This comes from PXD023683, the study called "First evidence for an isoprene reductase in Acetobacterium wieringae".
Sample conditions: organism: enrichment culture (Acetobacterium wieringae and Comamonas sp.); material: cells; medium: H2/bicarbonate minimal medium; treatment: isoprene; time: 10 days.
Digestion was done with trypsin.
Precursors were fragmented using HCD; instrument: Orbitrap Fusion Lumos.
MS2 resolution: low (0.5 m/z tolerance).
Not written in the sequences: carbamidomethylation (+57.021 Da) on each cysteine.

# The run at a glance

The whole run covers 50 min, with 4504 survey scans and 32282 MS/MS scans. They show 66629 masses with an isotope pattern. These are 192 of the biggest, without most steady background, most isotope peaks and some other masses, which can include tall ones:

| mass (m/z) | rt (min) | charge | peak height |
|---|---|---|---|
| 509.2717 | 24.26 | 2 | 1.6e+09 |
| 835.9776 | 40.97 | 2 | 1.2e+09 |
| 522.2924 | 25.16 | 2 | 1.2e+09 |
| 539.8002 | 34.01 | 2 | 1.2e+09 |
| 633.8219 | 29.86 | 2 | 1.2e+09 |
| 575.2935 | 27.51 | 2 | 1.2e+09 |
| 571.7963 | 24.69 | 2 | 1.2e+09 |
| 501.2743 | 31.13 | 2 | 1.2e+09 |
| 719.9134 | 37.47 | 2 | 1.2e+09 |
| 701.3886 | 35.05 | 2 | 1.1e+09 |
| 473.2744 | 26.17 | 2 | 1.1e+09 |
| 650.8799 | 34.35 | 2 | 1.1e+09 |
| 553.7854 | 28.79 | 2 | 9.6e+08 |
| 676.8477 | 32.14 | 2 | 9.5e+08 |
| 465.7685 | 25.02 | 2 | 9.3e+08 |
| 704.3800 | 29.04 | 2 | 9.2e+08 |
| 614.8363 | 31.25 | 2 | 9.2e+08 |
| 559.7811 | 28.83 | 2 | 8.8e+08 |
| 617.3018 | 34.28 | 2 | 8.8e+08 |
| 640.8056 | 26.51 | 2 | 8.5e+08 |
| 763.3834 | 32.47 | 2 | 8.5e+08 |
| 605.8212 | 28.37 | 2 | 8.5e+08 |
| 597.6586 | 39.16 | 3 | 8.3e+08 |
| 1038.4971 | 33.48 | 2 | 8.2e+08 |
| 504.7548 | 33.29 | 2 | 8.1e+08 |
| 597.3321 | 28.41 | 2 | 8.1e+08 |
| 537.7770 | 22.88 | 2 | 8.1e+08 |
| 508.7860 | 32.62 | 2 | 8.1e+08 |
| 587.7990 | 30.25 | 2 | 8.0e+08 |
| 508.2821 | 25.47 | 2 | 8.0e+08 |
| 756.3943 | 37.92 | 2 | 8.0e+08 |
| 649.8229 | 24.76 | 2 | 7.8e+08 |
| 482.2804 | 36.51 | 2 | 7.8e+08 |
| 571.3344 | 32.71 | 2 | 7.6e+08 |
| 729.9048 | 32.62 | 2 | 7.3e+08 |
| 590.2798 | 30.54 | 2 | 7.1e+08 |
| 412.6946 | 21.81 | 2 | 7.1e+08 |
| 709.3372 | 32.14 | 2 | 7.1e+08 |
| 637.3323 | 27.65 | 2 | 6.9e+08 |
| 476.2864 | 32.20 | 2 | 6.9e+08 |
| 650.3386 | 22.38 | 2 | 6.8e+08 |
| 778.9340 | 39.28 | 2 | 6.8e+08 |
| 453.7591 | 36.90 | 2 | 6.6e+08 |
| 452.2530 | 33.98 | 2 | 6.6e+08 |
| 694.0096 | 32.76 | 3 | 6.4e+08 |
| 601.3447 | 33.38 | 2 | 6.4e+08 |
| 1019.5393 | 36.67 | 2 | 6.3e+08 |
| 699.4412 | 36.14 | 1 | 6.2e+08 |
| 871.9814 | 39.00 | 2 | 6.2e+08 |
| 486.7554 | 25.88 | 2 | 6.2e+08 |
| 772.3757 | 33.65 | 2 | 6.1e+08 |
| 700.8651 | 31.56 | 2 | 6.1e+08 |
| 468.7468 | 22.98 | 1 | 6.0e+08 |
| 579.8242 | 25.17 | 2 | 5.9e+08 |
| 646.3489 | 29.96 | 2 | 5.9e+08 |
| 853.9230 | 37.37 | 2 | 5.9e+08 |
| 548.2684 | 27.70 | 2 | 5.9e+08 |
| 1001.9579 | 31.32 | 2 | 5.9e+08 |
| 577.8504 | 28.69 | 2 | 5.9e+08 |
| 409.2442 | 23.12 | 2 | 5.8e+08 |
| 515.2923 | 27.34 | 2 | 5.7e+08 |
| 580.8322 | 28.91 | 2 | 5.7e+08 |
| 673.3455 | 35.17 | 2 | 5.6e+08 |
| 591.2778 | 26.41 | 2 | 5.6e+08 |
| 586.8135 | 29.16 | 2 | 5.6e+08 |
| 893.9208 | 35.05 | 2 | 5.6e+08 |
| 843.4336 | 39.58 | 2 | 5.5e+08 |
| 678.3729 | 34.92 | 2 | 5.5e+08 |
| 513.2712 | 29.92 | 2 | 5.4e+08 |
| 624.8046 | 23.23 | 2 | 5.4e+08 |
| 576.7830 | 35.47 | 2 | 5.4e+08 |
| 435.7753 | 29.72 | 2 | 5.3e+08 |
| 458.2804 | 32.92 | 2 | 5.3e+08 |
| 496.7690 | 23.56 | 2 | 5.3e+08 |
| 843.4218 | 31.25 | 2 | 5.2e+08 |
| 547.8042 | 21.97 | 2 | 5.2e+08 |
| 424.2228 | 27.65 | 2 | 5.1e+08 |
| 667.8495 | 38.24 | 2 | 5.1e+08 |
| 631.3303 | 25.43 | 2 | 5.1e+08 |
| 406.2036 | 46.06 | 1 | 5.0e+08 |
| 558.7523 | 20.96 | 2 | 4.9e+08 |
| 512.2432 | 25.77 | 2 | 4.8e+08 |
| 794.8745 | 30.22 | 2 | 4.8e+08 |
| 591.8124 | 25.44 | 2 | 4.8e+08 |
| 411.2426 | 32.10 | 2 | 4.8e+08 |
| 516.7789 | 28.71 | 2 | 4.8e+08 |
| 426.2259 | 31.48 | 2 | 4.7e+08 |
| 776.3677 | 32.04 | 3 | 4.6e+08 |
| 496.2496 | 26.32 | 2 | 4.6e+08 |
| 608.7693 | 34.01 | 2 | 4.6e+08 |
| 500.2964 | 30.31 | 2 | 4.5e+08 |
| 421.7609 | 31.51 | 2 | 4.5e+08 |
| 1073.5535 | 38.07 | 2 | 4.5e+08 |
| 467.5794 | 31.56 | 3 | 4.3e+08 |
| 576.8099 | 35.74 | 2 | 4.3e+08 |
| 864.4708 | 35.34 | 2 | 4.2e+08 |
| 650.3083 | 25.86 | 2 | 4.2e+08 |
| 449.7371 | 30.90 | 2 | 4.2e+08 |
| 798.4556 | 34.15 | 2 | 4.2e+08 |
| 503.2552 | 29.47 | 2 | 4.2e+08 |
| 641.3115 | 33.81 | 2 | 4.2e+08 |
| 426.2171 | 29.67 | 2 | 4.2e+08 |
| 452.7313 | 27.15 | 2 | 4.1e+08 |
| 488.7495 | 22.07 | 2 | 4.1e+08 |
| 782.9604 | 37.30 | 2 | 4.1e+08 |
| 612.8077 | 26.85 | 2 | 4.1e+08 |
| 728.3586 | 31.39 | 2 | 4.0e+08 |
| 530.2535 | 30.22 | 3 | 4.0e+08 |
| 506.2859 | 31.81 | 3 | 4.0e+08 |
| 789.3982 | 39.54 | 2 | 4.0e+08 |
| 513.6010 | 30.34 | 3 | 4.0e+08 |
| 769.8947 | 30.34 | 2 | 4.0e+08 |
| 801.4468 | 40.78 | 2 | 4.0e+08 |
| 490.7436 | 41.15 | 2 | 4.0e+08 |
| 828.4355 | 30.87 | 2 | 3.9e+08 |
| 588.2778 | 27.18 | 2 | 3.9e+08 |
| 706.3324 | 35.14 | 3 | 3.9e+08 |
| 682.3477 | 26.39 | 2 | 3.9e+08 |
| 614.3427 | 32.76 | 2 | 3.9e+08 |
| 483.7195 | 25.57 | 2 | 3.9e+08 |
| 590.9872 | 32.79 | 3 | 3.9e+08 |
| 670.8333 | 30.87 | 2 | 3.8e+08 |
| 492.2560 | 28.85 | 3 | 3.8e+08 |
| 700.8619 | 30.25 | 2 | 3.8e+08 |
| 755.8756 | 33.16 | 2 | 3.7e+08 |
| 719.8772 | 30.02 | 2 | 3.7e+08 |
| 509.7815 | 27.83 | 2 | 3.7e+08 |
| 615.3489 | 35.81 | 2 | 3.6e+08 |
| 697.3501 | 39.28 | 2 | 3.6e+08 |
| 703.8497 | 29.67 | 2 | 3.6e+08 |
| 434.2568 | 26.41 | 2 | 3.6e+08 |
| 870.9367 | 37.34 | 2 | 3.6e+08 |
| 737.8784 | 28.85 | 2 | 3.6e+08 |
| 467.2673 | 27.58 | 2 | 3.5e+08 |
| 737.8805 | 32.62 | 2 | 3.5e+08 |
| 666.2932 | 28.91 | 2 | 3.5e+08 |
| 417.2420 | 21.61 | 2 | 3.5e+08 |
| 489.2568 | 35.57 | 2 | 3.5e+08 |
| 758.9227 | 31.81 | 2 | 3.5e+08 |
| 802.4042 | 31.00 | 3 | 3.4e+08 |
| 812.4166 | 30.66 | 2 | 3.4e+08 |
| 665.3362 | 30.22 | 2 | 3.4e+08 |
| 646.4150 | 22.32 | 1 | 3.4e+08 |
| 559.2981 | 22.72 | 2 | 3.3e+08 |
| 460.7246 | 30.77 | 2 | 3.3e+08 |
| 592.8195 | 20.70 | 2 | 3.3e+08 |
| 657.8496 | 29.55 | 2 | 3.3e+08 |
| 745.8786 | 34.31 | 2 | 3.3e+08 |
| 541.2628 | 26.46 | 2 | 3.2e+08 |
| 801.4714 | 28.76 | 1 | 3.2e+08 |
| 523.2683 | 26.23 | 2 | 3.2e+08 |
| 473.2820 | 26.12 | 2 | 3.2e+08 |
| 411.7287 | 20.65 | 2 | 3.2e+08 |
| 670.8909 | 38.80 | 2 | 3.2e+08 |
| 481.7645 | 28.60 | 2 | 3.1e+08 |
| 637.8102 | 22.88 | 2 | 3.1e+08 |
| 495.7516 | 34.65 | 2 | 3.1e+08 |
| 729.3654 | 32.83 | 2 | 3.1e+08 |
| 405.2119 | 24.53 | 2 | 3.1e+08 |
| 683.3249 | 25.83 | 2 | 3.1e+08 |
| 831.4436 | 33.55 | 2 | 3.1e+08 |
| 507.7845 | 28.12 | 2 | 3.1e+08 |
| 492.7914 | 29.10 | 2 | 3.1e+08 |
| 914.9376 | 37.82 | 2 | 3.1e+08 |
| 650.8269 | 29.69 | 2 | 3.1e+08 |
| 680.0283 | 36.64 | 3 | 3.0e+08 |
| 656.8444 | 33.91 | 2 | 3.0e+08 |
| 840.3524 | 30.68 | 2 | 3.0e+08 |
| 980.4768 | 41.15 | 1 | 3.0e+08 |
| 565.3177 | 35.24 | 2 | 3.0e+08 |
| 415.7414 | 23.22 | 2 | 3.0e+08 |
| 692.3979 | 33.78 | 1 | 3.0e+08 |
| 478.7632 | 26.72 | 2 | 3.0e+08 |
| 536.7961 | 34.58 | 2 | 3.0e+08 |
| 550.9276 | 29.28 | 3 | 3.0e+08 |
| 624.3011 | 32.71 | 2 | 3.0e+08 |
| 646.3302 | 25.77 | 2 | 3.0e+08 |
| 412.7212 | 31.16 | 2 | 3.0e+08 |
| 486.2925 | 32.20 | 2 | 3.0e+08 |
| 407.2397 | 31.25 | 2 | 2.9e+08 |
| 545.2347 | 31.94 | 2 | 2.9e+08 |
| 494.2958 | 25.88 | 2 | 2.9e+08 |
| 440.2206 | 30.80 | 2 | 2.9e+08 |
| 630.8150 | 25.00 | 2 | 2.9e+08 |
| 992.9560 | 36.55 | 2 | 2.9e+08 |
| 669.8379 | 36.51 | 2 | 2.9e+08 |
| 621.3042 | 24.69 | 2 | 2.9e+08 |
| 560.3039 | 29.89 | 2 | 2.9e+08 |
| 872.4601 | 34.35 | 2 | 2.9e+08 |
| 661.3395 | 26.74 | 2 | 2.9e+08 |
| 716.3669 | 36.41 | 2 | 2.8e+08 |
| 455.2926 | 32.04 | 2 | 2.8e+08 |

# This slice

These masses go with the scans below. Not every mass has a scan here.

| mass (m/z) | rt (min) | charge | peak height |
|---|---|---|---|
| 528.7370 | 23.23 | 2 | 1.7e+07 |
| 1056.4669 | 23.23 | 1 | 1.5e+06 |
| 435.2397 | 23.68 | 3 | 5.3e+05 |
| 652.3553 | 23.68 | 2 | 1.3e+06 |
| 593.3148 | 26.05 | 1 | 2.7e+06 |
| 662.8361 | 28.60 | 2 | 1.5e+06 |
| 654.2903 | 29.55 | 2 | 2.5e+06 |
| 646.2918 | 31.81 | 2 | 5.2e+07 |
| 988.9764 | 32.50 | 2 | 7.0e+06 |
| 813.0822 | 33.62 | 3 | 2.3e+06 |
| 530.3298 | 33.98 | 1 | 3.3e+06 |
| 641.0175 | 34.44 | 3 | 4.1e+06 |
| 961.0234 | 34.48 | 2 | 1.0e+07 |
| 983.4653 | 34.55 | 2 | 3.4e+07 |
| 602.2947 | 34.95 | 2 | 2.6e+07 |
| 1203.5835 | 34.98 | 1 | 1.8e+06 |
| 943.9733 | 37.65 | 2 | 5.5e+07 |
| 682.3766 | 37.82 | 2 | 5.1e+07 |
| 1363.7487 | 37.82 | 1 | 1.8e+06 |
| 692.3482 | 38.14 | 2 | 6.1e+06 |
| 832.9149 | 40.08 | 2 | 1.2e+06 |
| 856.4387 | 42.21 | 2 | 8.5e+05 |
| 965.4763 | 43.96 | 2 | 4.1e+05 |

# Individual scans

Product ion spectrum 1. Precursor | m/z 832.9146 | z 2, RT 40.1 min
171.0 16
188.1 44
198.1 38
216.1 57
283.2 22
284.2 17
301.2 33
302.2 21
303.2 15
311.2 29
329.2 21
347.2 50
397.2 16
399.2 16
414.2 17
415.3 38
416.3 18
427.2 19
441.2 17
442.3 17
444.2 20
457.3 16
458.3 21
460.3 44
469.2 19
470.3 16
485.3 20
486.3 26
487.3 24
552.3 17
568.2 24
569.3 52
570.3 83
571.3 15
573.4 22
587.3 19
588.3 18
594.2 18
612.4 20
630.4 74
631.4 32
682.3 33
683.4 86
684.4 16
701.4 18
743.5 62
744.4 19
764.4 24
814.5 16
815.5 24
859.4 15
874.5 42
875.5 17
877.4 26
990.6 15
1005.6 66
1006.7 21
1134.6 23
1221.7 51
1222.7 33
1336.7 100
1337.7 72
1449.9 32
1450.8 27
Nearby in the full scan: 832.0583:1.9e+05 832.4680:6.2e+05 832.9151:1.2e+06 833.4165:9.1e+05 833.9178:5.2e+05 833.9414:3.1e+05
Fragment annotation: 188.1 [a2], 198.1 [b2-H2O], 216.1 [b2], 301.2 [a3], 311.2 [b3-H2O], 329.2 [b3], 347.2 [y3], 427.2 [b4-NH3], 444.2 [b4], 460.3 [y4], 573.4 [y5], 612.4 [y6-H2O], 630.4 [y6], 631.4 [y6 iso1], 743.5 [y7], 744.4 [y7 iso1], 874.5 [y8], 875.5 [y8 iso1], 1005.6 [y9], 1006.7 [y9 iso1], 1134.6 [y10], 1221.7 [y11], 1222.7 [y11 iso1], 1336.7 [y12], 1337.7 [y12 iso1], 1449.9 [y13], 1450.8 [y13 iso1]
Interpretation: NTIDSEMMLGLIAEK
How sure: 99%
Could also be: none

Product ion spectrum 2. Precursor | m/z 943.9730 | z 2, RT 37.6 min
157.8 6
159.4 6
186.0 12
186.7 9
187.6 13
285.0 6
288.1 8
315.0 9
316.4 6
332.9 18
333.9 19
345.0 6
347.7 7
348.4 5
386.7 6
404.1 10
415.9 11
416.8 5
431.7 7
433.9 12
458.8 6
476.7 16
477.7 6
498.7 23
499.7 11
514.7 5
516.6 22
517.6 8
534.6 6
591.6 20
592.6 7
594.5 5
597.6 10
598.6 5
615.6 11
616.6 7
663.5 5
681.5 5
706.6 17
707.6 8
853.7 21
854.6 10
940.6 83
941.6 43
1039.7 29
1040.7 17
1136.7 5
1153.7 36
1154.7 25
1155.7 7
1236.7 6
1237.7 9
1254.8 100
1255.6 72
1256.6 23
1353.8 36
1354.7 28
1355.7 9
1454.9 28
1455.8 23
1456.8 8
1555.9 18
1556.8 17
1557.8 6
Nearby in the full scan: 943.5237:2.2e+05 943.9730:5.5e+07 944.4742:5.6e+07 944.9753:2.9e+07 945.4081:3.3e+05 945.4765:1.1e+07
Fragment annotation: 476.7 [y4], 477.7 [y4 iso1], 516.6 [b5-H2O], 517.6 [b5-H2O iso1], 534.6 [b5], 591.6 [y5], 592.6 [y5 iso1], 615.6 [b6-H2O], 706.6 [y6 or a7], 853.7 [y7], 854.6 [y7 iso1], 940.6 [y8], 941.6 [y8 iso1], 1039.7 [y9], 1040.7 [y9 iso1], 1136.7 [y10-NH3], 1153.7 [y10], 1154.7 [y10 iso1], 1236.7 [y11-H2O], 1237.7 [y11-NH3], 1254.8 [y11], 1255.6 [y11 iso1], 1353.8 [y12], 1354.7 [y12 iso1], 1454.9 [y13], 1455.8 [y13 iso1], 1555.9 [y14], 1556.8 [y14 iso1]
Interpretation: ALFTTVTNVSFDDESIK
How sure: 99%
Could also be: none

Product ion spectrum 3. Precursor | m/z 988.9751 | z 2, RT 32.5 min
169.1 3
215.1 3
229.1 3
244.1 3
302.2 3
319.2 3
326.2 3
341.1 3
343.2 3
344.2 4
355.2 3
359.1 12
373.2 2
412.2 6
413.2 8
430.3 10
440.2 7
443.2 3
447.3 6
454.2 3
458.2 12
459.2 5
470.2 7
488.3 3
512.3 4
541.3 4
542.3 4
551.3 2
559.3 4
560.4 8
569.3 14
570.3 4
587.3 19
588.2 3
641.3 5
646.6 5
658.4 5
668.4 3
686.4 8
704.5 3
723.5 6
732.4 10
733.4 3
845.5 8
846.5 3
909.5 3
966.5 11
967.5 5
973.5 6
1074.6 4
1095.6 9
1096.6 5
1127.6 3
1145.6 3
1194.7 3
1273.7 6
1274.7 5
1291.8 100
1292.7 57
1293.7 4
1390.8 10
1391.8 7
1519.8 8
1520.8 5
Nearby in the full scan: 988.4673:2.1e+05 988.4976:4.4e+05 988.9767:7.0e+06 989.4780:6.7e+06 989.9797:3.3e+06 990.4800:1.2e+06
Fragment annotation: 244.1 [b3], 302.2 [y3-NH3], 319.2 [y3], 341.1 [b4-H2O], 359.1 [b4], 430.3 [a5 or y4-NH3], 440.2 [b5-H2O], 447.3 [y4], 458.2 [b5], 459.2 [b5 iso1], 559.3 [a6], 560.4 [y5], 569.3 [b6-H2O], 587.3 [b6], 588.2 [b6 iso1], 658.4 [a7], 668.4 [b7-H2O], 686.4 [b7], 723.5 [y6], 909.5 [y8], 966.5 [y9], 967.5 [y9 iso1], 1095.6 [y10], 1096.6 [y10 iso1], 1194.7 [y11], 1273.7 [y12-H2O], 1291.8 [y12], 1292.7 [y12 iso1], 1390.8 [y13], 1391.8 [y13 iso1], 1519.8 [y14], 1520.8 [y14 iso1]
Interpretation: GADDVEVPVEGGEYIQTAK
How sure: 99%
Could also be: none

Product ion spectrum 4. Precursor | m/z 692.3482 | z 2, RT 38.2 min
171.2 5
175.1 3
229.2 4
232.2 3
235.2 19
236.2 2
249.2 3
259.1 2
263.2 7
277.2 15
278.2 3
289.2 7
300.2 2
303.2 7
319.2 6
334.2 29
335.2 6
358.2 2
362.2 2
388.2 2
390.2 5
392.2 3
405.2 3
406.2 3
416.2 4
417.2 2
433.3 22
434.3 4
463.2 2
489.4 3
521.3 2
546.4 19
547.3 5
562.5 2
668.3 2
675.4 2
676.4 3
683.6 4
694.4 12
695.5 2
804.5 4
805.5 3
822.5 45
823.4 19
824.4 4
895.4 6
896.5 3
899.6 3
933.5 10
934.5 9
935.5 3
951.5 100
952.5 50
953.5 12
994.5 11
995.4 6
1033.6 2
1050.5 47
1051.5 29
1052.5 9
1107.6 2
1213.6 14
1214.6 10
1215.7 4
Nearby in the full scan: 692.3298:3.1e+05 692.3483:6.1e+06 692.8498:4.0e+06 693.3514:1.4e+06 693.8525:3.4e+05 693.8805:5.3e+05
Fragment annotation: 171.2 [b2], 175.1 [y1], 232.2 [y2], 319.2 [y3], 334.2 [b3], 405.2 [a4], 433.3 [y4 or b4], 546.4 [y5], 547.3 [y5 iso1], 562.5 [b5], 675.4 [y6-H2O], 676.4 [y6-NH3], 804.5 [y7-H2O], 822.5 [y7], 823.4 [y7 iso1], 933.5 [b8-H2O or y8-H2O], 951.5 [y8], 952.5 [y8 iso1], 1033.6 [y9-NH3], 1050.5 [y9], 1051.5 [y9 iso1], 1213.6 [y10], 1214.6 [y10 iso1]
Interpretation: GLYVEEFLNSGR
How sure: 99%
Could also be: none

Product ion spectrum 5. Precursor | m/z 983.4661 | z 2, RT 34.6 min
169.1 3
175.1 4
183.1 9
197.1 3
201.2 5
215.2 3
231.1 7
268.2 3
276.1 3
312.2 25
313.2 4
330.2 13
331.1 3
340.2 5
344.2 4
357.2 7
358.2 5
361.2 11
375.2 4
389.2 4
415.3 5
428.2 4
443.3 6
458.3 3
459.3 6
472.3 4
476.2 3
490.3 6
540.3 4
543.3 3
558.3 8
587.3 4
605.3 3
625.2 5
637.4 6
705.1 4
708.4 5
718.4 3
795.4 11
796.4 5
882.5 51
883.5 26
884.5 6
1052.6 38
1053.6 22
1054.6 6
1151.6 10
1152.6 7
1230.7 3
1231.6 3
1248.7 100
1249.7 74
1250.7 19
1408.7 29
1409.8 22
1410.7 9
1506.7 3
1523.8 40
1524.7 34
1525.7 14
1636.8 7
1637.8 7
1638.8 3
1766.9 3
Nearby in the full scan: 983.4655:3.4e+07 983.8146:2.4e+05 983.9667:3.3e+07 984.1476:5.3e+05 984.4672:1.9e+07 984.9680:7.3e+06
Fragment annotation: 175.1 [y1], 183.1 [b2-H2O], 201.2 [b2], 312.2 [b3-H2O], 330.2 [b3], 344.2 [y3-NH3], 361.2 [y3], 415.3 [a4], 443.3 [b4], 472.3 [y4-H2O], 490.3 [y4], 540.3 [b5-H2O], 558.3 [b5], 637.4 [y5], 705.1 [y13++], 708.4 [y6], 718.4 [b6], 795.4 [y7], 796.4 [y7 iso1], 882.5 [y8], 1052.6 [y10], 1053.6 [y10 iso1], 1151.6 [y11], 1152.6 [y11 iso1], 1248.7 [y12], 1249.7 [y12 iso1], 1408.7 [y13], 1409.8 [y13 iso1], 1506.7 [y14-NH3], 1523.8 [y14], 1524.7 [y14 iso1], 1636.8 [y15], 1637.8 [y15 iso1]
Interpretation: VTEIDCPVAVSSAFEGER
How sure: 99%
Could also be: none

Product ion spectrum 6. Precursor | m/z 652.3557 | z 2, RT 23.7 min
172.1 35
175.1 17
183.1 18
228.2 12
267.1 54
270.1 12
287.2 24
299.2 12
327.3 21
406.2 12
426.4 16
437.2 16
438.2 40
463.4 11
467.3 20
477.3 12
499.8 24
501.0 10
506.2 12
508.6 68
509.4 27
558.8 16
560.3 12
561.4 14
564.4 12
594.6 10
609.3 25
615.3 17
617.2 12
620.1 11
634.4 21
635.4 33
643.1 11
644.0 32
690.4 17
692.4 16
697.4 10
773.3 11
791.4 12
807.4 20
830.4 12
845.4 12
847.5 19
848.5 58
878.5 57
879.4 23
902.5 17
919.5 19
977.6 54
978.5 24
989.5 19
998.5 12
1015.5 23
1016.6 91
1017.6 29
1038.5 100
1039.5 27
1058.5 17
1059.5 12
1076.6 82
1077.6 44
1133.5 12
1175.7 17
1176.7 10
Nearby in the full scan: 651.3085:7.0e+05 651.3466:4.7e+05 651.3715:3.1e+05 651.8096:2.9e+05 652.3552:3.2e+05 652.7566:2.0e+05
Fragment annotation: 228.2 [b2], 299.2 [a3], 327.3 [b3], 406.2 [y3], 426.4 [b4], 477.3 [y4], 564.4 [y5], 692.4 [y6], 807.4 [y7], 878.5 [y8], 879.4 [y8 iso1], 977.6 [y9], 978.5 [y9 iso1], 1058.5 [b10], 1059.5 [b10 iso1], 1076.6 [y10], 1077.6 [y10 iso1], 1175.7 [y11], 1176.7 [y11 iso1]
Interpretation: KVVVADQSACVK
How sure: 99%
Could also be: none

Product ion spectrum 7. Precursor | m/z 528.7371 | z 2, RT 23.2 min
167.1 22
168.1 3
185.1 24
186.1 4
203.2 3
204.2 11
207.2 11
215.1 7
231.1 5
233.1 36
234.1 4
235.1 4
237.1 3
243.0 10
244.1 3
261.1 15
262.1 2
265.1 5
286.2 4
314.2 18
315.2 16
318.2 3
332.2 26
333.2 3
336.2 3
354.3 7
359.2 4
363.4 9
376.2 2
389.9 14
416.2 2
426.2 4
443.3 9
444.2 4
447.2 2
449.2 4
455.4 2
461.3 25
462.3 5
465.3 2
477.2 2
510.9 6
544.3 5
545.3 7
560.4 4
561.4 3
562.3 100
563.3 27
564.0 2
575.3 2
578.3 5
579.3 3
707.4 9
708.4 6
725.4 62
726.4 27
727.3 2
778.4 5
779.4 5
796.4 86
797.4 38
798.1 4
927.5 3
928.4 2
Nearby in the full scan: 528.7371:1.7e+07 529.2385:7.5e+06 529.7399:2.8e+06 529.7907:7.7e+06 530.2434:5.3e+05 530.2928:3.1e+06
Fragment annotation: 204.2 [y2], 231.1 [y4++], 233.1 [a2], 243.0 [b2-H2O], 261.1 [b2], 314.2 [b3-H2O or y3-H2O], 332.2 [y3 or b3], 363.4 [y6++], 389.9 [y7-H2O++], 443.3 [y4-H2O], 461.3 [y4], 462.3 [y4 iso1], 477.2 [b4-H2O], 544.3 [y5-H2O], 545.3 [y5-NH3], 562.3 [y5], 563.3 [y5 iso1], 578.3 [b5-H2O], 707.4 [y6-H2O or b6-H2O], 725.4 [y6], 726.4 [y6 iso1], 778.4 [y7-H2O], 779.4 [y7-NH3], 796.4 [y7], 797.4 [y7 iso1], 927.5 [y8], 928.4 [y8 iso1]
Interpretation: EMAYTEQGK
How sure: 99%
Could also be: none

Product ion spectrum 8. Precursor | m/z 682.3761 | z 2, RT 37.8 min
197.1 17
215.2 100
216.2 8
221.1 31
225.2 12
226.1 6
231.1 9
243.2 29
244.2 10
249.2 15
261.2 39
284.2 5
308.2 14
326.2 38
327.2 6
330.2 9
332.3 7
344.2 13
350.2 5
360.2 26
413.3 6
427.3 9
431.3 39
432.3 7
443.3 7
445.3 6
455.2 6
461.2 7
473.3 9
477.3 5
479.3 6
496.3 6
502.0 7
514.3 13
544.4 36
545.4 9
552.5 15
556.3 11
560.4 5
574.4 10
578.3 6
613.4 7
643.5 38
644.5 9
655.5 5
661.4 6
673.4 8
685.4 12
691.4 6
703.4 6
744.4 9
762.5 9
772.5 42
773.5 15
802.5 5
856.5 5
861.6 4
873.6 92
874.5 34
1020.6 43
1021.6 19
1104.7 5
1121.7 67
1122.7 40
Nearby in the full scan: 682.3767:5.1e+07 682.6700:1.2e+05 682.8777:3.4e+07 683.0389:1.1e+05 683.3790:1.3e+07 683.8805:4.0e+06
Fragment annotation: 215.2 [a2], 225.2 [b2-H2O], 243.2 [b2], 261.2 [y2], 326.2 [b3-H2O], 344.2 [b3], 360.2 [y3], 413.3 [y4-H2O], 431.3 [y4], 432.3 [y4 iso1], 473.3 [b4-H2O], 544.4 [y5], 545.4 [y5 iso1], 552.5 [y10-H2O++], 574.4 [b5-H2O], 643.5 [y6], 644.5 [y6 iso1], 703.4 [b6-H2O], 772.5 [y7], 773.5 [y7 iso1], 802.5 [b7-H2O], 856.5 [y8-NH3], 873.6 [y8], 874.5 [y8 iso1], 1020.6 [y9], 1021.6 [y9 iso1], 1104.7 [y10-NH3], 1121.7 [y10], 1122.7 [y10 iso1]
Interpretation: EITFTEVLAVNK
How sure: 99%
Could also be: none

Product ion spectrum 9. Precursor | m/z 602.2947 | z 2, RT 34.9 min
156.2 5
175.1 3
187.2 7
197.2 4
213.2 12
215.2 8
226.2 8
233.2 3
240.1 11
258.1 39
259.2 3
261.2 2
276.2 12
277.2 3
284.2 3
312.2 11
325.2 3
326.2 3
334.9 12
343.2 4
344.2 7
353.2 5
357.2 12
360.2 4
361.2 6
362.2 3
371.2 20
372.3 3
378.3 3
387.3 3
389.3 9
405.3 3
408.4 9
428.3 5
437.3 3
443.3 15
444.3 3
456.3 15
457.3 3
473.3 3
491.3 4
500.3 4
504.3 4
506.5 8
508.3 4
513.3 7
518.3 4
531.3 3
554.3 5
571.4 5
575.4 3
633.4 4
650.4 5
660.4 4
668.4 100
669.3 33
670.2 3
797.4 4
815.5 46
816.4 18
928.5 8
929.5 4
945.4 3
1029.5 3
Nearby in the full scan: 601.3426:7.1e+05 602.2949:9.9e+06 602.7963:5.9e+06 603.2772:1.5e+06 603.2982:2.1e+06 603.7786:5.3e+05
Fragment annotation: 156.2 [y1], 175.1 [b2], 213.2 [y2], 258.1 [b3-H2O], 276.2 [b3], 312.2 [y3], 334.9 [y6++], 361.2 [a4], 371.2 [b4-H2O], 389.3 [b4], 408.4 [y7++], 443.3 [y4], 444.3 [y4 iso1], 508.3 [a5], 518.3 [b5-H2O], 554.3 [y5-NH3], 571.4 [y5], 633.4 [b6], 650.4 [y6-H2O], 668.4 [y6], 669.3 [y6 iso1], 797.4 [y7-H2O], 815.5 [y7], 816.4 [y7 iso1], 928.5 [y8], 929.5 [y8 iso1], 1029.5 [y9]
Interpretation: SSTLFPQMVGH
How sure: 99%
Could also be: none

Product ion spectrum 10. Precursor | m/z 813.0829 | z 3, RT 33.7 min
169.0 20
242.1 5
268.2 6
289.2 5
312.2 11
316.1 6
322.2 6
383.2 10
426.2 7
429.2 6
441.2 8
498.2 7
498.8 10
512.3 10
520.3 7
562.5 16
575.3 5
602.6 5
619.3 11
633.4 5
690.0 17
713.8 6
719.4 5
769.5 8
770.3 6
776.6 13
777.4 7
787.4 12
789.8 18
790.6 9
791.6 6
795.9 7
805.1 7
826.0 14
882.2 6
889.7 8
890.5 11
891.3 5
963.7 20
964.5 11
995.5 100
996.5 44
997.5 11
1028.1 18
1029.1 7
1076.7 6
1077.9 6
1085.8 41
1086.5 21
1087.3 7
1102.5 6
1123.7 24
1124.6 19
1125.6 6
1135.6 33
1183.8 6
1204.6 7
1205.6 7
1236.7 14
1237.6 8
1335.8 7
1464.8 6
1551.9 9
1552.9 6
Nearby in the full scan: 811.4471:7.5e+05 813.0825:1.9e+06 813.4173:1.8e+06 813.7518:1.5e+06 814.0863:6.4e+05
Fragment annotation: 169.0 [b2], 268.2 [b3], 289.2 [y3], 383.2 [b4], 426.2 [y4], 498.2 [y9++], 512.3 [b5], 562.5 [y10++], 619.3 [y11++], 769.5 [y7], 776.6 [y14++], 787.4 [b7], 789.8 [y21+++], 826.0 [y15++ or b15-H2O++], 963.7 [y17++], 995.5 [y9], 996.5 [y9 iso1], 1028.1 [y18++], 1076.7 [y19-H2O++], 1085.8 [y19++], 1102.5 [b10], 1123.7 [y10], 1124.6 [y10 iso1], 1183.8 [y21++], 1236.7 [y11], 1237.6 [y11 iso1], 1335.8 [y12], 1464.8 [y13], 1551.9 [y14], 1552.9 [y14 iso1]
Interpretation: APVDEFQVSEVIKPEETIHGGR
How sure: 99%
Could also be: none

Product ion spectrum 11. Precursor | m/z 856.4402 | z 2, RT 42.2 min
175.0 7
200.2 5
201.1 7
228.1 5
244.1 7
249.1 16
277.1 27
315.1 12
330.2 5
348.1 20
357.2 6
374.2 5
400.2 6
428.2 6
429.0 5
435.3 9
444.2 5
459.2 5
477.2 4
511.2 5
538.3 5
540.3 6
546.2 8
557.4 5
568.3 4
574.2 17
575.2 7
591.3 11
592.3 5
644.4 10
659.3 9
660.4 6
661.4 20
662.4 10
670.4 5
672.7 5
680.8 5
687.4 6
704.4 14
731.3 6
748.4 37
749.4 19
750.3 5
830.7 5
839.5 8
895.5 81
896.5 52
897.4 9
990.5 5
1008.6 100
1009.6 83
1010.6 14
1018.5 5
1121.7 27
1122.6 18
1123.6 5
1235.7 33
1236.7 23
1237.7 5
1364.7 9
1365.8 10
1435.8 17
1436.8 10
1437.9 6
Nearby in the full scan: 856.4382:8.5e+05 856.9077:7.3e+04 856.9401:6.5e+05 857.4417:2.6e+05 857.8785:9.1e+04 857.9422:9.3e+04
Fragment annotation: 175.0 [y1], 249.1 [a2], 277.1 [b2], 330.2 [b3-H2O], 348.1 [b3], 435.3 [y3], 459.2 [b4-H2O], 477.2 [b4], 574.2 [b5-NH3], 575.2 [b5-NH3 iso1], 591.3 [b5], 592.3 [b5 iso1], 644.4 [y5-NH3], 661.4 [y5], 662.4 [y5 iso1], 687.4 [b6-NH3], 704.4 [b6], 731.3 [y6-NH3], 748.4 [y6], 749.4 [y6 iso1], 895.5 [y7], 896.5 [y7 iso1], 990.5 [y8-H2O], 1008.6 [y8], 1121.7 [y9], 1122.6 [y9 iso1], 1235.7 [y10], 1236.7 [y10 iso1], 1364.7 [y11], 1365.8 [y11 iso1], 1435.8 [y12], 1436.8 [y12 iso1]
Interpretation: FEAENIIFSPEFLR
How sure: 99%
Could also be: none

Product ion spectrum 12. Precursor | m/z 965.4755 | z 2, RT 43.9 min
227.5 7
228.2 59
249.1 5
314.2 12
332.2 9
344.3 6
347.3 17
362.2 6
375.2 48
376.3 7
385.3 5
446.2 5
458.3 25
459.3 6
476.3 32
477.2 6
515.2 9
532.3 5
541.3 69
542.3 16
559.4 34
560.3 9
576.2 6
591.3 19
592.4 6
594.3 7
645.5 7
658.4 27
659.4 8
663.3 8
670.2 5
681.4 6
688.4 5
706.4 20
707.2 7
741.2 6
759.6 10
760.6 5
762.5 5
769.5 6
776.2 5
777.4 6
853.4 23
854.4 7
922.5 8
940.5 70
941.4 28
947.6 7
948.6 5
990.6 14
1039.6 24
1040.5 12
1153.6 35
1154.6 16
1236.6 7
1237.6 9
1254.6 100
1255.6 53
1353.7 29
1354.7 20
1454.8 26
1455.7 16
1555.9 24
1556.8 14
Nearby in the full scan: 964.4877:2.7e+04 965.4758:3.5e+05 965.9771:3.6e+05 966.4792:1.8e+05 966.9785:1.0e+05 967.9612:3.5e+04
Relative to scan 2, this peptide measures about 43.01 Da heavier. Shared peaks include scan 2's y5, y7, y8, y9, y10, y11, y12 and y14.
Fragment annotation: 228.2 [b2], 347.3 [y3 or a3], 375.2 [b3], 376.3 [b3 iso1], 458.3 [b4-H2O or y4-H2O], 476.3 [y4 or b4], 559.4 [b5-H2O], 560.3 [b5-H2O iso1], 591.3 [y5], 592.4 [y5 iso1], 658.4 [b6-H2O], 659.4 [b6-H2O iso1], 688.4 [y6-H2O], 706.4 [y6], 759.6 [b7-H2O], 760.6 [b7-H2O iso1], 769.5 [y14-H2O++], 777.4 [b7], 853.4 [y7], 854.4 [y7 iso1], 922.5 [y8-H2O], 940.5 [y8], 941.4 [y8 iso1], 990.6 [b9], 1039.6 [y9], 1040.5 [y9 iso1], 1153.6 [y10], 1154.6 [y10 iso1], 1236.6 [y11-H2O], 1237.6 [y11-NH3], 1254.6 [y11], 1255.6 [y11 iso1], 1353.7 [y12], 1354.7 [y12 iso1], 1454.8 [y13 or b13], 1555.9 [y14], 1556.8 [y14 iso1]
Interpretation: [+43.0058]-ALFTTVTNVSFDDESIK
How sure: 75%
Could also be: anything else (confidence 25%)

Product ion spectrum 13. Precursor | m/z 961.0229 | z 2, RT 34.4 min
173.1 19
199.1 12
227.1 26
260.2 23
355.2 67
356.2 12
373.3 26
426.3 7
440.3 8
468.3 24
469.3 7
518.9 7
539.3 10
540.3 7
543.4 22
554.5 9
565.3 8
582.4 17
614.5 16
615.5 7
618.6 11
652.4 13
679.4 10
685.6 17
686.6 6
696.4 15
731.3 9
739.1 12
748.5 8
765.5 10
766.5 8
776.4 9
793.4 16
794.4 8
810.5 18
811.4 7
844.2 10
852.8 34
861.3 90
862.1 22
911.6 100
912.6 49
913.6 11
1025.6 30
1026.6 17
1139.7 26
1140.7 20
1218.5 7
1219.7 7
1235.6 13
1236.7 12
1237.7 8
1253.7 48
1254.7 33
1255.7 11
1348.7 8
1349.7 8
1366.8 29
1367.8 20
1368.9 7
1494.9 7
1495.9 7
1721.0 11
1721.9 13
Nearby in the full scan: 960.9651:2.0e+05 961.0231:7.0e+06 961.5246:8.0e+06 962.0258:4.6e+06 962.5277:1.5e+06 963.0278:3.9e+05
Fragment annotation: 173.1 [a2], 260.2 [y2], 355.2 [y3-H2O], 356.2 [y3-H2O iso1], 373.3 [y3], 468.3 [y4-H2O], 543.4 [y5], 614.5 [y6], 615.5 [y6 iso1], 618.6 [y12-H2O++], 685.6 [y7], 686.6 [y7 iso1], 739.1 [y14-H2O++], 765.5 [b7-NH3], 861.3 [y16++], 911.6 [y9], 912.6 [y9 iso1], 1025.6 [y10], 1026.6 [y10 iso1], 1139.7 [y11], 1140.7 [y11 iso1], 1218.5 [b11-H2O], 1235.6 [y12-H2O], 1253.7 [y12], 1254.7 [y12 iso1], 1348.7 [y13-H2O], 1366.8 [y13], 1367.8 [y13 iso1], 1494.9 [y14], 1495.9 [y14 iso1], 1721.0 [y16], 1721.9 [y16 iso1]
Interpretation: TVPEQLNNNPEAAGIILK
How sure: 99%
Could also be: none

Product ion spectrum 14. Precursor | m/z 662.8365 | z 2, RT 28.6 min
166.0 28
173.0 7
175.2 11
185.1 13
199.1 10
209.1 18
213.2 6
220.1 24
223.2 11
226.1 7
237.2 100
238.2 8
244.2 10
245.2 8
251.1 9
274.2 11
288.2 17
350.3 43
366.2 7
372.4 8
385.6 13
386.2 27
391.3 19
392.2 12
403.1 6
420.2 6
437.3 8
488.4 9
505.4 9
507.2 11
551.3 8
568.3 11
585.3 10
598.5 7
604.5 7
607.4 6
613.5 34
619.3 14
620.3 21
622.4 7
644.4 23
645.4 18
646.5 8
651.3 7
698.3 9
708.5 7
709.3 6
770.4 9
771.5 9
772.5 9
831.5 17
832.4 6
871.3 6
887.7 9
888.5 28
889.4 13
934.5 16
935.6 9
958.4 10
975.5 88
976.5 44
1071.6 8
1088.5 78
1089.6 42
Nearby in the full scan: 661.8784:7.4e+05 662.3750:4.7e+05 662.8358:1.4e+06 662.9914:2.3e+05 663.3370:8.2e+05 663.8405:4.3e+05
Fragment annotation: 209.1 [a2], 237.2 [b2], 350.3 [b3], 391.3 [y3], 420.2 [b4-NH3], 437.3 [b4], 488.4 [y9++], 505.4 [y4], 613.5 [y11++], 619.3 [y5], 831.5 [y7], 832.4 [y7 iso1], 871.3 [y8-NH3], 888.5 [y8], 889.4 [y8 iso1], 934.5 [b9], 935.6 [b9 iso1], 958.4 [y9-NH3], 975.5 [y9], 976.5 [y9 iso1], 1071.6 [y10-NH3], 1088.5 [y10], 1089.6 [y10 iso1]
Interpretation: VHISGPDNNPFK
How sure: 99%
Could also be: none

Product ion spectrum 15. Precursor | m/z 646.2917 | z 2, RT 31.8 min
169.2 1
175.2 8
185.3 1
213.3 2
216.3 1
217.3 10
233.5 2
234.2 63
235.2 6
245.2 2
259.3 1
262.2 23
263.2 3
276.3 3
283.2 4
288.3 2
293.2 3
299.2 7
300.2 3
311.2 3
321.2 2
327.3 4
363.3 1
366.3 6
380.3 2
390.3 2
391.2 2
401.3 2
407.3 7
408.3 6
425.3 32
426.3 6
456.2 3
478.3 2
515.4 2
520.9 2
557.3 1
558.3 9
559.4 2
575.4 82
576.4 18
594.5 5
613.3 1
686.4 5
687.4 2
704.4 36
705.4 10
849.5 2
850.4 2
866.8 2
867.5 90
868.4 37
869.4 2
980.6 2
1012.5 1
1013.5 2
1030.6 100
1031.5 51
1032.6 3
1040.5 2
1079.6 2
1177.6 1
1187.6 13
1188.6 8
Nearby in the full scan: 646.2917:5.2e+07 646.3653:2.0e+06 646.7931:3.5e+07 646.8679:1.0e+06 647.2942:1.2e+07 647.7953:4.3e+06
Fragment annotation: 175.2 [y1], 234.2 [a2], 245.2 [b2-NH3], 262.2 [b2], 276.3 [y2], 425.3 [b3], 426.3 [b3 iso1], 478.3 [y4], 558.3 [y5-NH3], 559.4 [y5-NH3 iso1], 575.4 [y5], 576.4 [y5 iso1], 686.4 [y6-H2O], 704.4 [y6], 705.4 [y6 iso1], 849.5 [y7-H2O], 867.5 [y7], 868.4 [y7 iso1], 1013.5 [y8-NH3], 1030.6 [y8], 1031.5 [y8 iso1]
Interpretation: NFYYEPAMTR
How sure: 99%
Could also be: none

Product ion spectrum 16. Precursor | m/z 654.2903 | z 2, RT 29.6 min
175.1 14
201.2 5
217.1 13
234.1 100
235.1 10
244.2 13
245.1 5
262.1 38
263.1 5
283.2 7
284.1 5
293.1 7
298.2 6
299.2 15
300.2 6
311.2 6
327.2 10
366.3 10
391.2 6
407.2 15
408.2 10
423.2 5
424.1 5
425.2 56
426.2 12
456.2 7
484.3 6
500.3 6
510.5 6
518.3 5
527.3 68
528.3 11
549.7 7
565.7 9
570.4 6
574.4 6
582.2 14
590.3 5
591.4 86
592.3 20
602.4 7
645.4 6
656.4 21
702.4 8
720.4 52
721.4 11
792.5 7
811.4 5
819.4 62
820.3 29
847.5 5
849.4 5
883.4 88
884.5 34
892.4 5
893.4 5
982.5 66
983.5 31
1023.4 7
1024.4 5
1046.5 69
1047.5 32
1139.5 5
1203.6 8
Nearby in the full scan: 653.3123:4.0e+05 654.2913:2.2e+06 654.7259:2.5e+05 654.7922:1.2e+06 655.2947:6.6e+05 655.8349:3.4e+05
Against scan 15, the neutral mass is about 16.00 Da heavier. The peaks in common include that scan's b2, b3 and y1. Moved by the same mass: scan 15's y5 to 591.4, y6 to 720.4, y7 to 883.4, y8 to 1046.5.
Fragment annotation: 175.1 [y1], 234.1 [a2], 244.2 [b2-H2O], 262.1 [b2], 407.2 [b3-H2O], 423.2 [y3], 425.2 [b3], 426.2 [b3 iso1], 570.4 [b4-H2O], 574.4 [y5-NH3], 591.4 [y5], 592.3 [y5 iso1], 645.4 [precursor-H2O++], 702.4 [y6-H2O], 720.4 [y6], 721.4 [y6 iso1], 883.4 [y7], 884.5 [y7 iso1], 1046.5 [y8], 1047.5 [y8 iso1]
Interpretation: NFYYEPAM[+15.9949]TR
How sure: 99%
Could also be: none

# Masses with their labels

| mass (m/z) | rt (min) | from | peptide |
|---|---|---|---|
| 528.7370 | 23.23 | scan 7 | EMAYTEQGK |
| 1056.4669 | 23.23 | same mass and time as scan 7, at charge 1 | EMAYTEQGK |
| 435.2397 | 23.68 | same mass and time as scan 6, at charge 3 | KVVVADQSACVK |
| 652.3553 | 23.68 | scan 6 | KVVVADQSACVK |
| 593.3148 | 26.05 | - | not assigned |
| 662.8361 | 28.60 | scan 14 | VHISGPDNNPFK |
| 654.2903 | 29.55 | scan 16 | NFYYEPAM[+15.9949]TR |
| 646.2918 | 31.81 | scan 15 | NFYYEPAMTR |
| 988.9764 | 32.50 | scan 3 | GADDVEVPVEGGEYIQTAK |
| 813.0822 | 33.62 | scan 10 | APVDEFQVSEVIKPEETIHGGR |
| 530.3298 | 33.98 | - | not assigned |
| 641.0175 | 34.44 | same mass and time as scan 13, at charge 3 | TVPEQLNNNPEAAGIILK |
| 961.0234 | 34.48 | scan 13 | TVPEQLNNNPEAAGIILK |
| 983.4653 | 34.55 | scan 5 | VTEIDCPVAVSSAFEGER |
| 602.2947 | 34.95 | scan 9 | SSTLFPQMVGH |
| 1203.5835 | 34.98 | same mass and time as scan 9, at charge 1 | SSTLFPQMVGH |
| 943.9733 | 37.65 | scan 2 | ALFTTVTNVSFDDESIK |
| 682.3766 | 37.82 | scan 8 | EITFTEVLAVNK |
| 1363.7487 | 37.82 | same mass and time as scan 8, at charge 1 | EITFTEVLAVNK |
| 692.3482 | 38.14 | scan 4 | GLYVEEFLNSGR |
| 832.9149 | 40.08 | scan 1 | NTIDSEMMLGLIAEK |
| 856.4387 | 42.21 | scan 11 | FEAENIIFSPEFLR |
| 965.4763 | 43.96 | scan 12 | [+43.0058]-ALFTTVTNVSFDDESIK (uncertain) |